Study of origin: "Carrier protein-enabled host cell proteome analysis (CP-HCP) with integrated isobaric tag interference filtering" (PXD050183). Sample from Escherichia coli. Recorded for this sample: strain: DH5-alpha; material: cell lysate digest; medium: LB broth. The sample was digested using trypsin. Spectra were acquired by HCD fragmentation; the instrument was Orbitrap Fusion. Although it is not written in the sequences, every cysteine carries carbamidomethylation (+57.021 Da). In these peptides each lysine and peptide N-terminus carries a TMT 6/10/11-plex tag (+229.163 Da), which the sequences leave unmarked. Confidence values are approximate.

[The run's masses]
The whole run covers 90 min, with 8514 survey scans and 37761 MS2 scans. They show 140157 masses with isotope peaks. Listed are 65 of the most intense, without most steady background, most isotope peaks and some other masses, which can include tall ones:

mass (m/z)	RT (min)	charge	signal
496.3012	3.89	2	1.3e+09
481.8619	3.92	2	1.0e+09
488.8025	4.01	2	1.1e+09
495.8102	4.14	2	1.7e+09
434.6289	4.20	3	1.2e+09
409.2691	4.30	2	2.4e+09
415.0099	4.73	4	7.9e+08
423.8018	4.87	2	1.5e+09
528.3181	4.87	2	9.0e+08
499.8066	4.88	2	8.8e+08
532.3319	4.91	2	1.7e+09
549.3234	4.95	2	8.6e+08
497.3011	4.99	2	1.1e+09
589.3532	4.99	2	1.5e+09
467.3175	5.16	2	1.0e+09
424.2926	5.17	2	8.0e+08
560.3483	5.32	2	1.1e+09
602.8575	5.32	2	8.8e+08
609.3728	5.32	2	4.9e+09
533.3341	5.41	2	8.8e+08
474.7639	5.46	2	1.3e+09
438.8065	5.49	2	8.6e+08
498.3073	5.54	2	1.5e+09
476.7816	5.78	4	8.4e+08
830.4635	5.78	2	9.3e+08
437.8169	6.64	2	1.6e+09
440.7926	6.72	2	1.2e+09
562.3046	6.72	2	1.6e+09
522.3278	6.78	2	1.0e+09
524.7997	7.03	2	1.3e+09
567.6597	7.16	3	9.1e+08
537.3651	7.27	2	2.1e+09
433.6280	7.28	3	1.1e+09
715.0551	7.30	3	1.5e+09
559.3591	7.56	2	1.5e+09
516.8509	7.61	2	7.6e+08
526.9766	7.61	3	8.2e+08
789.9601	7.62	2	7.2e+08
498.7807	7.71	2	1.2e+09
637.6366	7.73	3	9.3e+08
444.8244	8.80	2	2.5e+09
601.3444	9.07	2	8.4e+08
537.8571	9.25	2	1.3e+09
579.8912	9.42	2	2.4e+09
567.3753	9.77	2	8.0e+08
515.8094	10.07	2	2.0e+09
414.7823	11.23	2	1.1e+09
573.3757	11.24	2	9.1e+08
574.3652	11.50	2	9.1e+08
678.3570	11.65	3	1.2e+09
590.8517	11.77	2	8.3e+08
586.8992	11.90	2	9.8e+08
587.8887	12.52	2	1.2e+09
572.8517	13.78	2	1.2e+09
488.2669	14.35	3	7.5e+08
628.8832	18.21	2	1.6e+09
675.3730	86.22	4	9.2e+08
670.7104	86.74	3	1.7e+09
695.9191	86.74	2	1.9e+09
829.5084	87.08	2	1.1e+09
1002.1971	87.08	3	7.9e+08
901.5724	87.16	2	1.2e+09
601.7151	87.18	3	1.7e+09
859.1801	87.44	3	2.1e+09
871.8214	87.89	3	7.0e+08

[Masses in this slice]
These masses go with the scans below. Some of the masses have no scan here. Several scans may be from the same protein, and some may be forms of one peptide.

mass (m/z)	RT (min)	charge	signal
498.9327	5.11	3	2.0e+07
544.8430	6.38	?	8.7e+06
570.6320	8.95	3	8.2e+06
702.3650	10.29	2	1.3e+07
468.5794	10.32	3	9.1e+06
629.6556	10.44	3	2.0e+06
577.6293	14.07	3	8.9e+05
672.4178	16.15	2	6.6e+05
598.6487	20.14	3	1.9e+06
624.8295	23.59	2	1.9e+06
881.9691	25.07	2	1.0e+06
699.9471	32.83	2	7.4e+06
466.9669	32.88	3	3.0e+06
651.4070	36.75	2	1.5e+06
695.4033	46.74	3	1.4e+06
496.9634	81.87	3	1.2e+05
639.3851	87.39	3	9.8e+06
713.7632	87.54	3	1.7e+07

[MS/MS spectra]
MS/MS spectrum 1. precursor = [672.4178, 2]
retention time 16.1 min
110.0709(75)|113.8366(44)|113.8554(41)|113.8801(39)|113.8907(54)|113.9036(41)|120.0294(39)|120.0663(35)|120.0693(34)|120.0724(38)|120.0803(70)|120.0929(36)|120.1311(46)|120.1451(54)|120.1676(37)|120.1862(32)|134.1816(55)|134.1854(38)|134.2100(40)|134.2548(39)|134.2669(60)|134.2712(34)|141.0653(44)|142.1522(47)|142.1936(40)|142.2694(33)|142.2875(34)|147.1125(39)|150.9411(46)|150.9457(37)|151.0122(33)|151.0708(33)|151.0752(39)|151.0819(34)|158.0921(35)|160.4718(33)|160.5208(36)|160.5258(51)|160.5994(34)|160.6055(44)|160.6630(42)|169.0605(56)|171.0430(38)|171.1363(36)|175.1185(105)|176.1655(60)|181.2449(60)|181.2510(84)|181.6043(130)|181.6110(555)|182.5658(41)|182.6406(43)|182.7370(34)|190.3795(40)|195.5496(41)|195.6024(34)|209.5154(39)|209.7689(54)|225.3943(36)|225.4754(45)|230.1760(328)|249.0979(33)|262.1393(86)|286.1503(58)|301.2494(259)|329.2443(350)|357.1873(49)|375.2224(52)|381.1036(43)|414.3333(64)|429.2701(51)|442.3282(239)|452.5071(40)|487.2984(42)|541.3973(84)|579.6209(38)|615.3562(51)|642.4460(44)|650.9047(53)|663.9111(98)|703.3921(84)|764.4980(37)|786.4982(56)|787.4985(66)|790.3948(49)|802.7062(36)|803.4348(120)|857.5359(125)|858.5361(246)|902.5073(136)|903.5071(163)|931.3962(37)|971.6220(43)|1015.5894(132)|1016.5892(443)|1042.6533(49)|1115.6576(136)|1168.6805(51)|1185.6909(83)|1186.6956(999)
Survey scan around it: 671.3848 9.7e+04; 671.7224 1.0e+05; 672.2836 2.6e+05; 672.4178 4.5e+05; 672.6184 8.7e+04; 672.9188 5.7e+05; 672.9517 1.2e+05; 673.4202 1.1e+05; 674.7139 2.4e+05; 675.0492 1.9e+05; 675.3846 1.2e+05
Labelled peaks: 175.1185 y1 +R, 487.2984 y5, 615.3562 y7 +GA, 803.4348 y9 +TS, 902.5073 y10 +V, 1015.5894 y11 +I, 329.2443 b1 +V, 442.3282 b2 +I, 541.3973 b3 +V, 642.4460 b4 +T, 786.4982 b6 +SG, 857.5359 b7 +A, 158.0921 y1-NH3, 286.1503 y3-NH3, 357.1873 y4-NH3, 301.2494 a1, 414.3333 a2, 663.9111 p-NH3(2+)
Top candidate: VIVTSGAIAAGR [99%]

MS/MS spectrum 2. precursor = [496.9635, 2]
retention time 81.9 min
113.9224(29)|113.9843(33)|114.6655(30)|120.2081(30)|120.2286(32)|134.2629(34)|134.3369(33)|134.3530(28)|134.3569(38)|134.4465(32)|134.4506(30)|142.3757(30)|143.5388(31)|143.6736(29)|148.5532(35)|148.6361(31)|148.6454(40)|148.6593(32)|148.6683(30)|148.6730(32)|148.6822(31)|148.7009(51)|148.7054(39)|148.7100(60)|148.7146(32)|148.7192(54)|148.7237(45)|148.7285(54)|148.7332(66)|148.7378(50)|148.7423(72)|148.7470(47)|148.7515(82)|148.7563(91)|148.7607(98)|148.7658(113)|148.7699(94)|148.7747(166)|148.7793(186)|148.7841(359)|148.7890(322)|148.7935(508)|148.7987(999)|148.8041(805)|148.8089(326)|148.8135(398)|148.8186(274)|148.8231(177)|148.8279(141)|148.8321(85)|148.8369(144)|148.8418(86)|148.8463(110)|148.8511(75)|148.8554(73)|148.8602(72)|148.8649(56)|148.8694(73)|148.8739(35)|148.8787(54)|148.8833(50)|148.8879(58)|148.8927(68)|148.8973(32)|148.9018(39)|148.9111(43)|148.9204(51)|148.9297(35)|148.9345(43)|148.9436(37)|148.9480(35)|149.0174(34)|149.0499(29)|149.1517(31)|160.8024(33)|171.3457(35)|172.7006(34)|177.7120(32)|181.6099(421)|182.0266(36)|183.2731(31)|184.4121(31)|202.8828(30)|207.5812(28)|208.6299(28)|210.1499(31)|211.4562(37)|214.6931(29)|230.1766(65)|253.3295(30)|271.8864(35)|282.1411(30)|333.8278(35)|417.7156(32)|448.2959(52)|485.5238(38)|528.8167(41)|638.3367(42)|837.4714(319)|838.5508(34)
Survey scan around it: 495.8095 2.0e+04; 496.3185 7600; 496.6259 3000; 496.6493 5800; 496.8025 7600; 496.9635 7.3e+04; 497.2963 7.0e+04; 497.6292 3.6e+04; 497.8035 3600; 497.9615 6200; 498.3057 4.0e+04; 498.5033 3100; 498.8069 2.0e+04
Labelled peaks: none
Top candidate: no confident match

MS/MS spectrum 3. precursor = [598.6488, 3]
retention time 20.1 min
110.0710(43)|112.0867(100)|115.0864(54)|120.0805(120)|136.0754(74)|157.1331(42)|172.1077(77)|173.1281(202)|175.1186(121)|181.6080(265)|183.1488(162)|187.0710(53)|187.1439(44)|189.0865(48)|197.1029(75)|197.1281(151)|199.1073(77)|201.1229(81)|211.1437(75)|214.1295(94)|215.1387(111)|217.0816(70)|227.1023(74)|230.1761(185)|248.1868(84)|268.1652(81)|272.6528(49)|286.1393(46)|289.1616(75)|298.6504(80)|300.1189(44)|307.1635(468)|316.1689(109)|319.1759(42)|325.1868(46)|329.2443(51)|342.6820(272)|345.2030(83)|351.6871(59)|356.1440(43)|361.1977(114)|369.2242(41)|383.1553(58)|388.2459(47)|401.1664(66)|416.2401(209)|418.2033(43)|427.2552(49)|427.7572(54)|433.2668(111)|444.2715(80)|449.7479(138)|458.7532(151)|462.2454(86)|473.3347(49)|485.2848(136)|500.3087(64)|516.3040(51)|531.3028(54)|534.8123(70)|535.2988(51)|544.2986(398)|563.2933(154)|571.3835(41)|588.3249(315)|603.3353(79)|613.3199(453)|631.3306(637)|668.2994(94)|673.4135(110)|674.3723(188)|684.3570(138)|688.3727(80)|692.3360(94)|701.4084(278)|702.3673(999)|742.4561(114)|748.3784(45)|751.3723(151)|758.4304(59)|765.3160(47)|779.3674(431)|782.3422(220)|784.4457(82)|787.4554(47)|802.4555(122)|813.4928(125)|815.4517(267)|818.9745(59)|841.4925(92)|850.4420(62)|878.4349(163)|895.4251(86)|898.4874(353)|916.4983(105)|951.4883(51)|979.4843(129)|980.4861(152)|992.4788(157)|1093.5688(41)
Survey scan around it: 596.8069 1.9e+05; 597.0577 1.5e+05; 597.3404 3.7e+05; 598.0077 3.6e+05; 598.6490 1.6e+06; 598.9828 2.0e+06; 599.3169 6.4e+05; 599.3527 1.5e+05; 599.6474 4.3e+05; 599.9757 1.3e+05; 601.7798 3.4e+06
Labelled peaks: 175.1186 y1 +R, 289.1616 y2 +N, 418.2033 y3 +E, 668.2994 y5 +SY, 782.3422 y6 +N, 895.4251 y7 +L, 992.4788 y8 +P, 329.2443 b1 +V, 444.2715 b2 +D, 531.3028 b3 +S, 588.3249 b4 +G, 701.4084 b5 +L, 802.4555 b6 +T, 765.3160 y6-NH3, 383.1553 y6-NH3(2+), 784.4457 b6-H2O, 112.0867 imm. R-NH3, 136.0754 imm. Y
Top candidate: VDSGLTPLNSYENR [99%]

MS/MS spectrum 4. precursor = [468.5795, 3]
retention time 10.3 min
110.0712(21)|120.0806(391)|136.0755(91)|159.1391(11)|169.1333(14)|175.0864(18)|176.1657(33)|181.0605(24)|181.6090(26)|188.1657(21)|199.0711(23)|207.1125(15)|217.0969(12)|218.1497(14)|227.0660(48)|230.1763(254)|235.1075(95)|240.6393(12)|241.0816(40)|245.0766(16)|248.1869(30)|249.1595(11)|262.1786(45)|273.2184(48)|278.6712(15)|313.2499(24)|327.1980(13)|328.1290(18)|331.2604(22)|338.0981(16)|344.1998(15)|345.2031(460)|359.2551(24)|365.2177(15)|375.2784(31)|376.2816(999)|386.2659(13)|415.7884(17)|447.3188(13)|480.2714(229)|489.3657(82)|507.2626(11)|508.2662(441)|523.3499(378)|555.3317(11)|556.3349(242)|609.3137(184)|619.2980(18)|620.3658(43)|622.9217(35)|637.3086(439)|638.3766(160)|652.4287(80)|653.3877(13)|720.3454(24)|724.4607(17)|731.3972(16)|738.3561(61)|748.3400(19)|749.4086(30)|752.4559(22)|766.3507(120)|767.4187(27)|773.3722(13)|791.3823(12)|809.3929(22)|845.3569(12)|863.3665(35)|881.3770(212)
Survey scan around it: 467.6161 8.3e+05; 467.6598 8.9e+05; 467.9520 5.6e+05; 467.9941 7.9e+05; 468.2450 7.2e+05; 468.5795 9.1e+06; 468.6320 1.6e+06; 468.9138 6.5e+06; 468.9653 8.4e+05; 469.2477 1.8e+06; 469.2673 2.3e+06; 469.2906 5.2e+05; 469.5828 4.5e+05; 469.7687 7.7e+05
Labelled peaks: 376.2816 y1 +K, 523.3499 y2 +F, 262.1786 y2(2+), 638.3766 y3 +D, 767.4187 y4 +E, 345.2031 b1 +D, 508.2662 b2 +Y, 637.3086 b3 +E, 766.3507 b4 +E, 881.3770 b5 +D, 359.2551 y1-NH3, 620.3658 y3-H2O, 749.4086 y4-H2O, 619.2980 b3-H2O, 748.3400 b4-H2O, 863.3665 b5-H2O, 480.2714 a2, 609.3137 a3, 738.3561 a4, 120.0806 imm. F, 136.0755 imm. Y
Top candidate: DYEEDFK [99%]

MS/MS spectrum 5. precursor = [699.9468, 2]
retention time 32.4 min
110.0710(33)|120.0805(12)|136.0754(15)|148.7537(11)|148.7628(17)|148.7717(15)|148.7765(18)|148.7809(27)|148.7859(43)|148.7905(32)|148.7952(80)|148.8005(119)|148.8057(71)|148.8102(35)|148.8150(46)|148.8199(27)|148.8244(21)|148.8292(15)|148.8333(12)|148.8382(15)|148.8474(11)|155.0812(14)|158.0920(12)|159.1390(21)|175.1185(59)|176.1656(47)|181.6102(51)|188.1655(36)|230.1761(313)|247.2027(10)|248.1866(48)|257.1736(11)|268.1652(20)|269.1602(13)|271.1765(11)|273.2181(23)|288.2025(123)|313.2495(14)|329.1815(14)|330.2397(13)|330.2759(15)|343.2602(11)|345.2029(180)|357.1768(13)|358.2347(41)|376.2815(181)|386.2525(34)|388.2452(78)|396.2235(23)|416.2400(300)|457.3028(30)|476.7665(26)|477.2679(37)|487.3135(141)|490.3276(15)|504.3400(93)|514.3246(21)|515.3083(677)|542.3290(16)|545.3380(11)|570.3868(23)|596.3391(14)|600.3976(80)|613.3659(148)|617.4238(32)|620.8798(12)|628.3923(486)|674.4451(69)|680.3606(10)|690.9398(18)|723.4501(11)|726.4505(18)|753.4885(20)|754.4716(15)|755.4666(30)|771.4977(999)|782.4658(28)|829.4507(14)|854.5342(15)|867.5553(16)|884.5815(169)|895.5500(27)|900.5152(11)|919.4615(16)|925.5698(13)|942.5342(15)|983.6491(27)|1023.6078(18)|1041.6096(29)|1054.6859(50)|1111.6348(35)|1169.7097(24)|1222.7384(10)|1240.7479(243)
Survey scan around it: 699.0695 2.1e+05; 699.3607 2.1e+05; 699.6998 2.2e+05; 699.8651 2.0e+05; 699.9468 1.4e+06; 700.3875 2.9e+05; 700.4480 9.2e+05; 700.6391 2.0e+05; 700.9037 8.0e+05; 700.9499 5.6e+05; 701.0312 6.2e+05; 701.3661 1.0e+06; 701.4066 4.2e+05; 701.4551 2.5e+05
Labelled peaks: 376.2815 y1 +K, 504.3400 y2 +Q, 617.4238 y3 +L, 674.4451 y4 +G, 771.4977 y5 +P, 386.2525 y5(2+), 884.5815 y6 +I, 983.6491 y7 +V, 1054.6859 y8 +A, 345.2029 b1 +D, 416.2400 b2 +A, 515.3083 b3 +V, 628.3923 b4 +I, 782.4658 b6 +PG, 895.5500 b7 +L, 1023.6078 b8 +Q, 600.3976 y3-NH3, 754.4716 y5-NH3, 867.5553 y6-NH3, 388.2452 a2, 487.3135 a3, 690.9398 p-H2O(2+), 155.0812 PG internal, 268.1652 IPG internal
Top candidate: DAVIPGLQK [99%]

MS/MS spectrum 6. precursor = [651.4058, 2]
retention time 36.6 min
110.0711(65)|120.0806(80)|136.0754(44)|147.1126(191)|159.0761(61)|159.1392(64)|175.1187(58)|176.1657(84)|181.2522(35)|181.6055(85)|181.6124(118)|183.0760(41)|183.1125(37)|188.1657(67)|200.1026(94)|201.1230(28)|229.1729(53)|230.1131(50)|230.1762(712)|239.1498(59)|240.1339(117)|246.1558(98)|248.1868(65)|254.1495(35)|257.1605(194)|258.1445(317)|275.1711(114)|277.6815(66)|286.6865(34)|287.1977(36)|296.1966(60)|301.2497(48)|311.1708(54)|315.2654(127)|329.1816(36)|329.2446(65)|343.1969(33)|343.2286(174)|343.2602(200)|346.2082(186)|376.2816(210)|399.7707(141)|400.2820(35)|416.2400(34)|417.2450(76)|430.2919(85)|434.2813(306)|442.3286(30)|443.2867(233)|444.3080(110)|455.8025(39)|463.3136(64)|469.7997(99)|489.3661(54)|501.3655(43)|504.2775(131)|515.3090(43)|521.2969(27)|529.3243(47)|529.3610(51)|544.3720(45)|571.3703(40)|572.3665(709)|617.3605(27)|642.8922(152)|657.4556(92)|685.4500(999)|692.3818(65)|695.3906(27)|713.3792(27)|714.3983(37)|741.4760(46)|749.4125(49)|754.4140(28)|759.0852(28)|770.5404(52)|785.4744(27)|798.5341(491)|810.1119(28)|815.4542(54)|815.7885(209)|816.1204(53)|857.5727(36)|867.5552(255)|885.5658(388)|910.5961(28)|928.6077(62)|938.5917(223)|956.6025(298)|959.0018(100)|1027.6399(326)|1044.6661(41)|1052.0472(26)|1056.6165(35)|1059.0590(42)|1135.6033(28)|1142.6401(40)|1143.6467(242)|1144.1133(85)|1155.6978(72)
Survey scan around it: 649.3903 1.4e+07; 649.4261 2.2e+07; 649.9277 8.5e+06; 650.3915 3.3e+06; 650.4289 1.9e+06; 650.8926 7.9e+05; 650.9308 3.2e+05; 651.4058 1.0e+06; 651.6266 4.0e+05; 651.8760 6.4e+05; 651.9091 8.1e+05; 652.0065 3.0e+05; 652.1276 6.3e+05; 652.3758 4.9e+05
Labelled peaks: none
Top candidate: no reliable match

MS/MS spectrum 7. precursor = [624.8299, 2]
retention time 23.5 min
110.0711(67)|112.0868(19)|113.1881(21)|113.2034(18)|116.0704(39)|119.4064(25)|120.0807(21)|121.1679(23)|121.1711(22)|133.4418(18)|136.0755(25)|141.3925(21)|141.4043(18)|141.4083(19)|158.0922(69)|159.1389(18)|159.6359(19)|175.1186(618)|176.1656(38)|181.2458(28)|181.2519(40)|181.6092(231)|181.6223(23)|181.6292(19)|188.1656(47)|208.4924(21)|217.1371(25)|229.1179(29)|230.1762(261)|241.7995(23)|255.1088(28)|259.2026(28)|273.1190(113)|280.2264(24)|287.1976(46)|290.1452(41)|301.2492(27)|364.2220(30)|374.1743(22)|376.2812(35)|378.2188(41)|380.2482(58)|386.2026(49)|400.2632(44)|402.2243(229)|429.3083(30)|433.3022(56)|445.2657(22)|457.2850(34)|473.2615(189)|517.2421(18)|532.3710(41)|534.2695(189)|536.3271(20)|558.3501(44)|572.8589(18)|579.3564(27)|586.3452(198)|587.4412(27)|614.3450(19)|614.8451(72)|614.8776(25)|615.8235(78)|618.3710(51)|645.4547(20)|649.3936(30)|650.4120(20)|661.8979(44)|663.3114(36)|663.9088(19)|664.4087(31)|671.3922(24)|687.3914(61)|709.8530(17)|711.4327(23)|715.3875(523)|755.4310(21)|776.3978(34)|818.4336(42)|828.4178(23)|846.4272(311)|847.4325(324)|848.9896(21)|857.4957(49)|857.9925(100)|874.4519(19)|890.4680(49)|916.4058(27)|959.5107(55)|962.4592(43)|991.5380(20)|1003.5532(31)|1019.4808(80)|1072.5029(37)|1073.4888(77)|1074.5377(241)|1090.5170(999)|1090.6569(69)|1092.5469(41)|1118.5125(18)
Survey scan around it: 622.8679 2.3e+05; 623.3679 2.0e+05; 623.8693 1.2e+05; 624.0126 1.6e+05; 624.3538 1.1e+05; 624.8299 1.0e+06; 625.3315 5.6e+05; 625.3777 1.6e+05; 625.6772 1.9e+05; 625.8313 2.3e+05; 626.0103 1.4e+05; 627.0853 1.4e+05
Labelled peaks: 175.1186 y1 +R, 290.1452 y2 +D, 534.2695 y4 +ML, 663.3114 y5 +E, 776.3978 y6 +L, 847.4325 y7 +A, 962.4592 y8 +D, 402.2243 b2 +GD, 473.2615 b3 +A, 586.3452 b4 +L, 715.3875 b5 +E, 846.4272 b6 +M, 959.5107 b7 +L, 1074.5377 b8 +D, 158.0922 y1-NH3, 273.1190 y2-NH3, 386.2026 y3-NH3, 517.2421 y4-NH3, 828.4178 b6-H2O, 445.2657 a3, 558.3501 a4, 687.3914 a5, 818.4336 a6, 615.8235 p-H2O(2+), 229.1179 LD internal, 374.1743 LEM internal, 112.0868 imm. R-NH3
Top candidate: GDALEMLDR [99%]

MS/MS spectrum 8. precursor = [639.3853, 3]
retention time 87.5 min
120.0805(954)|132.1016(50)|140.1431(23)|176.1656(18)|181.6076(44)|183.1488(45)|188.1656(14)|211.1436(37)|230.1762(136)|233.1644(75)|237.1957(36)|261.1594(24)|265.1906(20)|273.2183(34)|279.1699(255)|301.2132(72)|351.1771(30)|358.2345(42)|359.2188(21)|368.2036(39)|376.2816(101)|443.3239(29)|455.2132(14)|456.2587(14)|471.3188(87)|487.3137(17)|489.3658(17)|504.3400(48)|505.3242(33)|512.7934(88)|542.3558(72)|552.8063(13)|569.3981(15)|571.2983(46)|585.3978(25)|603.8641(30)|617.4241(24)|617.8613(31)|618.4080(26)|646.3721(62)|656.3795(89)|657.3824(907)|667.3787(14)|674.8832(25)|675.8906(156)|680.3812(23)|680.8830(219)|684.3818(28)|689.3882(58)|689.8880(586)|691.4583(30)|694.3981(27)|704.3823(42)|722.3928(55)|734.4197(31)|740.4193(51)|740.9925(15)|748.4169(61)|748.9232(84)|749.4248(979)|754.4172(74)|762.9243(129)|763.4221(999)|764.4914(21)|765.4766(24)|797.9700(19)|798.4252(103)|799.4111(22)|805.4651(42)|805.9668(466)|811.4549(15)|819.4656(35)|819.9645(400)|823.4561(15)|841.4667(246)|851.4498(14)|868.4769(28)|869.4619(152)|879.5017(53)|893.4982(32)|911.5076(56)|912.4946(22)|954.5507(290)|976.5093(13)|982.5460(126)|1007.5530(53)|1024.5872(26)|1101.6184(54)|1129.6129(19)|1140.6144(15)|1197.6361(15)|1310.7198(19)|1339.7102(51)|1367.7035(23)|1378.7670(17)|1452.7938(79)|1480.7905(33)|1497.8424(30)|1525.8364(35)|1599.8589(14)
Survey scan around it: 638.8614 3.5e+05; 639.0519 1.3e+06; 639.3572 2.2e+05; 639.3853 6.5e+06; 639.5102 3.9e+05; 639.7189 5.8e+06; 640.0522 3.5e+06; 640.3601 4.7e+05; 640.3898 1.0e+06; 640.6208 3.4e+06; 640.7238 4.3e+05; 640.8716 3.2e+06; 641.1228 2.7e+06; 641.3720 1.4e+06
Labelled peaks: 376.2816 y1 +K, 504.3400 y2 +Q, 617.4241 y3 +L, 764.4914 y4 +F, 359.2188 b1 +E, 571.2983 b3 +PD, 684.3818 b4 +L, 798.4252 b5 +N, 911.5076 b6 +L, 1024.5872 b7 +L, 487.3137 y2-NH3, 893.4982 b6-H2O, 1007.5530 b7-NH3, 120.0805 imm. F
Top candidate: EPDLNLLQFLQK [99%]

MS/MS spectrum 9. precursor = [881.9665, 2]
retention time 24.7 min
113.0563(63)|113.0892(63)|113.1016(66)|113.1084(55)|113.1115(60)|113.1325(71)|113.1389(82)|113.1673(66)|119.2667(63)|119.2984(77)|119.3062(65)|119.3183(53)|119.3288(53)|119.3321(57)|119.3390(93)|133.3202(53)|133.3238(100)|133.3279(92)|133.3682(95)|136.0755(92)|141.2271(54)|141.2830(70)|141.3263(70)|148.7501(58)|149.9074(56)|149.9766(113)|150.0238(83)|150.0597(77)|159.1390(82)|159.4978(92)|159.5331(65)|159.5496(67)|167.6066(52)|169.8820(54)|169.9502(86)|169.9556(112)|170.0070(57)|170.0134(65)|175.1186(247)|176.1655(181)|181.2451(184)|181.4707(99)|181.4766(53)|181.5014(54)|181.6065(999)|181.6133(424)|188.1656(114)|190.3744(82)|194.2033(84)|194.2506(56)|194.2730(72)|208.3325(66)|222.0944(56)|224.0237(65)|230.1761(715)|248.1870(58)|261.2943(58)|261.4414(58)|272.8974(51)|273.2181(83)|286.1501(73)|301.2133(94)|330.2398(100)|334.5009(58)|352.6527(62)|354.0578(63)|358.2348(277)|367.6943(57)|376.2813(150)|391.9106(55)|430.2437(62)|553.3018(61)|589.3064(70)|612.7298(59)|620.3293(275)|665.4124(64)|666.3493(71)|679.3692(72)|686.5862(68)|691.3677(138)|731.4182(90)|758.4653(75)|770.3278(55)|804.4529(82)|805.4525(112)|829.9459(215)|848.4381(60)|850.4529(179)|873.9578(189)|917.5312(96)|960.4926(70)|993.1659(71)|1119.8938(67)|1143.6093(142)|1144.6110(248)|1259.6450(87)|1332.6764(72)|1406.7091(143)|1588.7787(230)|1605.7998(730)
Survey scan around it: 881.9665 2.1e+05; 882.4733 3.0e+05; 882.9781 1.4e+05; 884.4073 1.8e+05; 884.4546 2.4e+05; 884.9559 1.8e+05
Labelled peaks: 175.1186 y1 +R, 589.3064 y5, 1143.6093 y10, 358.2348 b1 +Q, 620.3293 b3 +FD, 691.3677 b4 +A, 804.4529 b5 +L, 917.5312 b6 +L, 286.1501 y2-NH3, 330.2398 a1
Top candidate: QFDALLQEQSAQR [65%]

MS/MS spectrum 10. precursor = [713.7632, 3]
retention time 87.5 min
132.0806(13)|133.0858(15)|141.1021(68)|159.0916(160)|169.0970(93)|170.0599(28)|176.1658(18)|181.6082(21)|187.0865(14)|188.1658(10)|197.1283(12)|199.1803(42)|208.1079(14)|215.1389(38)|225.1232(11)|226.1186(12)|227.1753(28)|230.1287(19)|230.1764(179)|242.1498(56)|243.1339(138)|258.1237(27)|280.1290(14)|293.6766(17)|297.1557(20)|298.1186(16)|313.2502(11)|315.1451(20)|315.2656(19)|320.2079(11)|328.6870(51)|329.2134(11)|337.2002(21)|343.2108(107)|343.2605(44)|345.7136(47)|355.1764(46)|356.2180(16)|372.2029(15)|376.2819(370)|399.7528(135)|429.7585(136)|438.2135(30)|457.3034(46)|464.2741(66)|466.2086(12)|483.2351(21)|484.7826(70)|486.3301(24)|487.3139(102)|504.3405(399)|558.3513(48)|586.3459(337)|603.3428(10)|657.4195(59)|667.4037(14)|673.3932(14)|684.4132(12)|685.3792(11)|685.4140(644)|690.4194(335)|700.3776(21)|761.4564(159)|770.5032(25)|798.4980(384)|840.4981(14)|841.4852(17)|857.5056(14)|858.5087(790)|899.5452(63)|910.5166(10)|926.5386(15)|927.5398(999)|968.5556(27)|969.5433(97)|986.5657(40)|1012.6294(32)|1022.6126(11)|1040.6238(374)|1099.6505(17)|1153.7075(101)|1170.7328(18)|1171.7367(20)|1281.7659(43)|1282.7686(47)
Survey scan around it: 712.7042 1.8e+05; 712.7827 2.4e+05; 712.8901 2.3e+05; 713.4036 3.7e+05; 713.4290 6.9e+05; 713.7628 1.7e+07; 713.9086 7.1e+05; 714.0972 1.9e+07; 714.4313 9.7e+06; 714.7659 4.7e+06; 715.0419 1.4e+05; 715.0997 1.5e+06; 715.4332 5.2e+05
Labelled peaks: 376.2819 y1 +K, 504.3405 y2 +Q, 690.4194 y3 +W, 345.7136 y3(2+), 761.4564 y4 +A, 858.5087 y5 +P, 429.7585 y5(2+), 986.5657 y6 +Q, 1099.6505 y7 +L, 343.2605 b1 +L, 457.3034 b2 +N, 586.3459 b3 +E, 685.4140 b4 +V, 798.4980 b5 +I, 927.5398 b6 +E, 1040.6238 b7 +L, 1153.7075 b8 +L, 1281.7659 b9 +Q, 486.3301 y2-H2O, 487.3139 y2-NH3, 673.3932 y3-NH3, 337.2002 y3-NH3(2+), 841.4852 y5-NH3, 969.5433 y6-NH3, 667.4037 b4-H2O, 910.5166 b6-NH3, 1022.6126 b7-H2O, 315.2656 a1, 558.3513 a3, 657.4195 a4, 770.5032 a5, 899.5452 a6, 1012.6294 a7, 141.1021 PA-CO internal, 169.0970 PA internal, 199.1803 LL-CO internal, 215.1389 IE-CO internal, 225.1232 IE-H2O internal, 226.1186 QP internal, 227.1753 LL internal, 230.1287 AW-CO internal, 242.1498 LQ internal, 243.1339 IE internal, 258.1237 AW internal, 297.1557 QPA internal, 315.1451 WQ internal, 355.1764 PAW internal, 356.2180 IEL internal, 483.2351 QPAW internal, 159.0916 imm. W, 1282.7686 b9 isotope
Top candidate: LNEVIELLQPAWQK [99%]

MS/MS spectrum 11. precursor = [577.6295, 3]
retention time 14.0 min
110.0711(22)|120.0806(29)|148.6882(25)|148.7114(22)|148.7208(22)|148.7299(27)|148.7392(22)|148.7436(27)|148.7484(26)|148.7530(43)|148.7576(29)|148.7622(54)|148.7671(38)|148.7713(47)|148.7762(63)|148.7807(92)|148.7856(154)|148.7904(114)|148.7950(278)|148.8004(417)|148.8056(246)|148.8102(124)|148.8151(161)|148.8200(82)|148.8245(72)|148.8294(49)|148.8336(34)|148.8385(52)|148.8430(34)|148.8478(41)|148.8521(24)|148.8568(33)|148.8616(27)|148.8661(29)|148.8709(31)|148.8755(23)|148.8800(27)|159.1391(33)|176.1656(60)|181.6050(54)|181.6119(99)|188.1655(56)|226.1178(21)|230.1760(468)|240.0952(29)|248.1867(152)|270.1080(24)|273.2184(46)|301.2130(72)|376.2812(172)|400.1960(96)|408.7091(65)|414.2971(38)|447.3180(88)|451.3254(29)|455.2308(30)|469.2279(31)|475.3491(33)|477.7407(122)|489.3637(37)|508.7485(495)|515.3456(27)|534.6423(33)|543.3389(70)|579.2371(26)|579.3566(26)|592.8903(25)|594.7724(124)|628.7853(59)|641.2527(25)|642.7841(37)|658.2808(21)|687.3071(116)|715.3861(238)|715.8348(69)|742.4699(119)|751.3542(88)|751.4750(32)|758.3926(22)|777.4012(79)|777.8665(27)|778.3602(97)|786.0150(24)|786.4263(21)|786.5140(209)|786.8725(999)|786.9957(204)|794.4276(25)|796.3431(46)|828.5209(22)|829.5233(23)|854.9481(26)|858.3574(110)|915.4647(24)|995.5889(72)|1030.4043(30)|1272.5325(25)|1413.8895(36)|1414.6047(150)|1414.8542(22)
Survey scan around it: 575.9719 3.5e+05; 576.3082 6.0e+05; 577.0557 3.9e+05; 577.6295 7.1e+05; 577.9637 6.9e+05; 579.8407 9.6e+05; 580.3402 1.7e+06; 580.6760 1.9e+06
Labelled peaks: none
Top candidate: unidentified

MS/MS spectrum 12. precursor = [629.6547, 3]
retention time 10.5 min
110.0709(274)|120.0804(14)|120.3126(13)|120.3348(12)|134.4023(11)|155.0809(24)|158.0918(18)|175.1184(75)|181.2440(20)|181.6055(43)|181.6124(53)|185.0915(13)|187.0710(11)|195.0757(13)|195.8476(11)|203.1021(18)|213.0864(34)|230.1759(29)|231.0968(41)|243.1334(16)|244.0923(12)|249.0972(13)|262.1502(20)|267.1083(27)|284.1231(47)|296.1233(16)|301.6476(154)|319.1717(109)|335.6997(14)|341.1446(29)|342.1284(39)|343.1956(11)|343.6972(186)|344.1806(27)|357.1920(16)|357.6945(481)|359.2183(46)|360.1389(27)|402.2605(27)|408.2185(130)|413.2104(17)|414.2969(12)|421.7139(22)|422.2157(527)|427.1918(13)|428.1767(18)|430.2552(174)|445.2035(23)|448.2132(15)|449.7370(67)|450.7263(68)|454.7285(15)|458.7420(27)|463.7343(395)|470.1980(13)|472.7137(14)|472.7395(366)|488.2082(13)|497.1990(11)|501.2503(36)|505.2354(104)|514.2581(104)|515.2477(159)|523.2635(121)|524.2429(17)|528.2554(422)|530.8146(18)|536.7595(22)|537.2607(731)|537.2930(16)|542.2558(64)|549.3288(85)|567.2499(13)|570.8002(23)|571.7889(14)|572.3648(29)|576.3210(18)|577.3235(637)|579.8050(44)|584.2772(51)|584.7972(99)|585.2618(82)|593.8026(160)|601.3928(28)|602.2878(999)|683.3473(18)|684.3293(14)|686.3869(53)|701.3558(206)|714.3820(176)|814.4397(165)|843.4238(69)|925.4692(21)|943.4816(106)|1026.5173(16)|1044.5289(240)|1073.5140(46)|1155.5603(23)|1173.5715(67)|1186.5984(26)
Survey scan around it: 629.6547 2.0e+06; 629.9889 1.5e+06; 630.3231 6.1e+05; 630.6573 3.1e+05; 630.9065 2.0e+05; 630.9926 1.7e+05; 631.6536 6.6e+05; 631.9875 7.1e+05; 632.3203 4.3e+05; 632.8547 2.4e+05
Labelled peaks: 175.1184 y1 +R, 262.1502 y2 +S, 319.1717 y3 +G, 448.2132 y4 +E, 505.2354 y5 +G, 602.2878 y6 +P, 301.6476 y6(2+), 701.3558 y7 +V, 814.4397 y8 +L, 943.4816 y9 +E, 1044.5289 y10 +T, 1173.5715 y11 +E, 359.2183 b1 +E, 430.2552 b2 +A, 577.3235 b3 +F, 714.3820 b4 +H, 357.6945 b4(2+), 843.4238 b5 +E, 422.2157 b5(2+), 472.7395 b6(2+) +T, 1073.5140 b7 +E, 537.2607 b7(2+), 1186.5984 b8 +L, 593.8026 b8(2+), 158.0918 y1-NH3, 488.2082 y5-NH3, 584.2772 y6-H2O, 585.2618 y6-NH3, 683.3473 y7-H2O, 684.3293 y7-NH3, 925.4692 y9-H2O, 1026.5173 y10-H2O, 514.2581 y10-NH3(2+), 1155.5603 y11-H2O, 413.2104 b5-H2O(2+), 463.7343 b6-H2O(2+), 528.2554 b7-H2O(2+), 584.7972 b8-H2O(2+), 402.2605 a2, 549.3288 a3, 686.3869 a4, 155.0809 PG internal, 187.0710 GE internal, 203.1021 ET-CO internal, 213.0864 ET-H2O internal, 231.0968 ET internal, 243.1334 EL internal, 244.0923 GEG internal, 249.0972 HE-H2O internal, 267.1083 HE internal, 284.1231 PGE internal, 341.1446 PGEG internal, 342.1284 ETE-H2O internal, 344.1806 TEL internal, 360.1389 ETE internal, 428.1767 PGEGS internal, 497.1990 HETE internal, 110.0709 imm. H, 120.0804 imm. F
Top candidate: EAFHETELVPGEGSR [99%]

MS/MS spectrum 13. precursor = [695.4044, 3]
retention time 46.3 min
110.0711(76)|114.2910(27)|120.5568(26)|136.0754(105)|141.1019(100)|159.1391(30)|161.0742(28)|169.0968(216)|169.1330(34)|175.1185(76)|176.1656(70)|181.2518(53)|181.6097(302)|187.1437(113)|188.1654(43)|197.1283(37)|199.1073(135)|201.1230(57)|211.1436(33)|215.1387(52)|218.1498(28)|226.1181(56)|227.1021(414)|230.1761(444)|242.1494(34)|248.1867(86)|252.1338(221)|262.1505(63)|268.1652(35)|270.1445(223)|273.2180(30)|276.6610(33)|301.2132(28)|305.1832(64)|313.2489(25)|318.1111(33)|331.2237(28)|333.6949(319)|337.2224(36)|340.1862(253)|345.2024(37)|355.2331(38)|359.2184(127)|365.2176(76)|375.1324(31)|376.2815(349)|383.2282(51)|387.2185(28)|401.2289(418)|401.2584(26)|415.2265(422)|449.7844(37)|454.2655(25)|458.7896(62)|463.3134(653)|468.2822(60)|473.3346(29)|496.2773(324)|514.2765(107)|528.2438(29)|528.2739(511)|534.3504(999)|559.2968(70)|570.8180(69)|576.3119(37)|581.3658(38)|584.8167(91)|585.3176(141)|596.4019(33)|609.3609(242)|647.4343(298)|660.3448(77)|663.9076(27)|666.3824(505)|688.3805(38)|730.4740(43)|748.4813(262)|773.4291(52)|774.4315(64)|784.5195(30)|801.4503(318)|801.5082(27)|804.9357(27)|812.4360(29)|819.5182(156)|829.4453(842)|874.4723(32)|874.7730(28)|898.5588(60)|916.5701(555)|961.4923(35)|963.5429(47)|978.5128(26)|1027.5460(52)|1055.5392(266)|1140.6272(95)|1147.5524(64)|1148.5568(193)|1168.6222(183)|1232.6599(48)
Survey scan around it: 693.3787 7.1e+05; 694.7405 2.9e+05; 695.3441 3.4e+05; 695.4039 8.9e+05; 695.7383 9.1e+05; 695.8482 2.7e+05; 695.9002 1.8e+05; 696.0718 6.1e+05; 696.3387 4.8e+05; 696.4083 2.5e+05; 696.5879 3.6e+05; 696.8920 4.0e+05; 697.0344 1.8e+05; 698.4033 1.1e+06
Labelled peaks: 376.2815 y1 +K, 463.3134 y2 +S, 534.3504 y3 +A, 647.4343 y4 +I, 748.4813 y5 +T, 819.5182 y6 +A, 916.5701 y7 +P, 458.7896 y7(2+), 359.2184 b1 +E, 496.2773 b2 +H, 609.3609 b3 +L, 305.1832 b3(2+), 666.3824 b4 +G, 333.6949 b4(2+), 829.4453 b5 +Y, 415.2265 b5(2+), 1055.5392 b7 +PE, 528.2739 b7(2+), 1168.6222 b8 +L, 584.8167 b8(2+), 730.4740 y5-H2O, 801.5082 y6-H2O, 401.2584 y6-H2O(2+), 898.5588 y7-H2O, 449.7844 y7-H2O(2+), 331.2237 a1, 468.2822 a2, 581.3658 a3, 801.4503 a5, 1027.5460 a7, 1140.6272 a8, 141.1019 PA-CO internal, 169.0968 PA internal, 187.1437 TI-CO internal, 197.1283 TI-H2O internal, 199.1073 PE-CO internal, 211.1436 LP internal, 215.1387 TI internal, 227.1021 PE internal, 252.1338 PAT-H2O internal, 270.1445 PAT internal, 340.1862 PEL internal, 383.2282 LPAT internal, 454.2655 PATIA internal, 110.0711 imm. H, 136.0754 imm. Y
Top candidate: EHLGYPELPATIASK [99%]

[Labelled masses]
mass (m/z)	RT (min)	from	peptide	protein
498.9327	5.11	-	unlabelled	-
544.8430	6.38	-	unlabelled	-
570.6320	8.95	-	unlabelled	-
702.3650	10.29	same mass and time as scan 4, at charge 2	DYEEDFK	yihD
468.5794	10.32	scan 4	DYEEDFK	yihD
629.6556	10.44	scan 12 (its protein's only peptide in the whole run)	EAFHETELVPGEGSR	yodC (rests on one peptide)
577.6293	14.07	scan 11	unlabelled	-
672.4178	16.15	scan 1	VIVTSGAIAAGR	proB
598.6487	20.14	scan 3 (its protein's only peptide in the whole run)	VDSGLTPLNSYENR	srkA (rests on one peptide)
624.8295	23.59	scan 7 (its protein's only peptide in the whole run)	GDALEMLDR	nlpE (rests on one peptide)
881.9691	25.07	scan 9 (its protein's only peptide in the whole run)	QFDALLQEQSAQR (uncertain)	yqcA, if the peptide is right (rests on one peptide)
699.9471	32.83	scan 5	DAVIPGLQK	yihD
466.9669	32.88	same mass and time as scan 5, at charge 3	DAVIPGLQK	yihD
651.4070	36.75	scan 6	unlabelled	-
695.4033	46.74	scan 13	EHLGYPELPATIASK	proB
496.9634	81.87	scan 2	unlabelled	-
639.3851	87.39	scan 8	EPDLNLLQFLQK	yihD
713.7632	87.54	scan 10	LNEVIELLQPAWQK	yihD

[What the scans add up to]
- Scans 1 and 13: 2 peptides of Glutamate 5-kinase (proB, P0A7B7). These scans cover residues 46-72 of its 367 residues.
- Scans 4, 5, 8 and 10: 4 peptides of Protein YihD (yihD, P0ADQ1). These scans cover residues 6-31 and 62-77 of its 89 residues.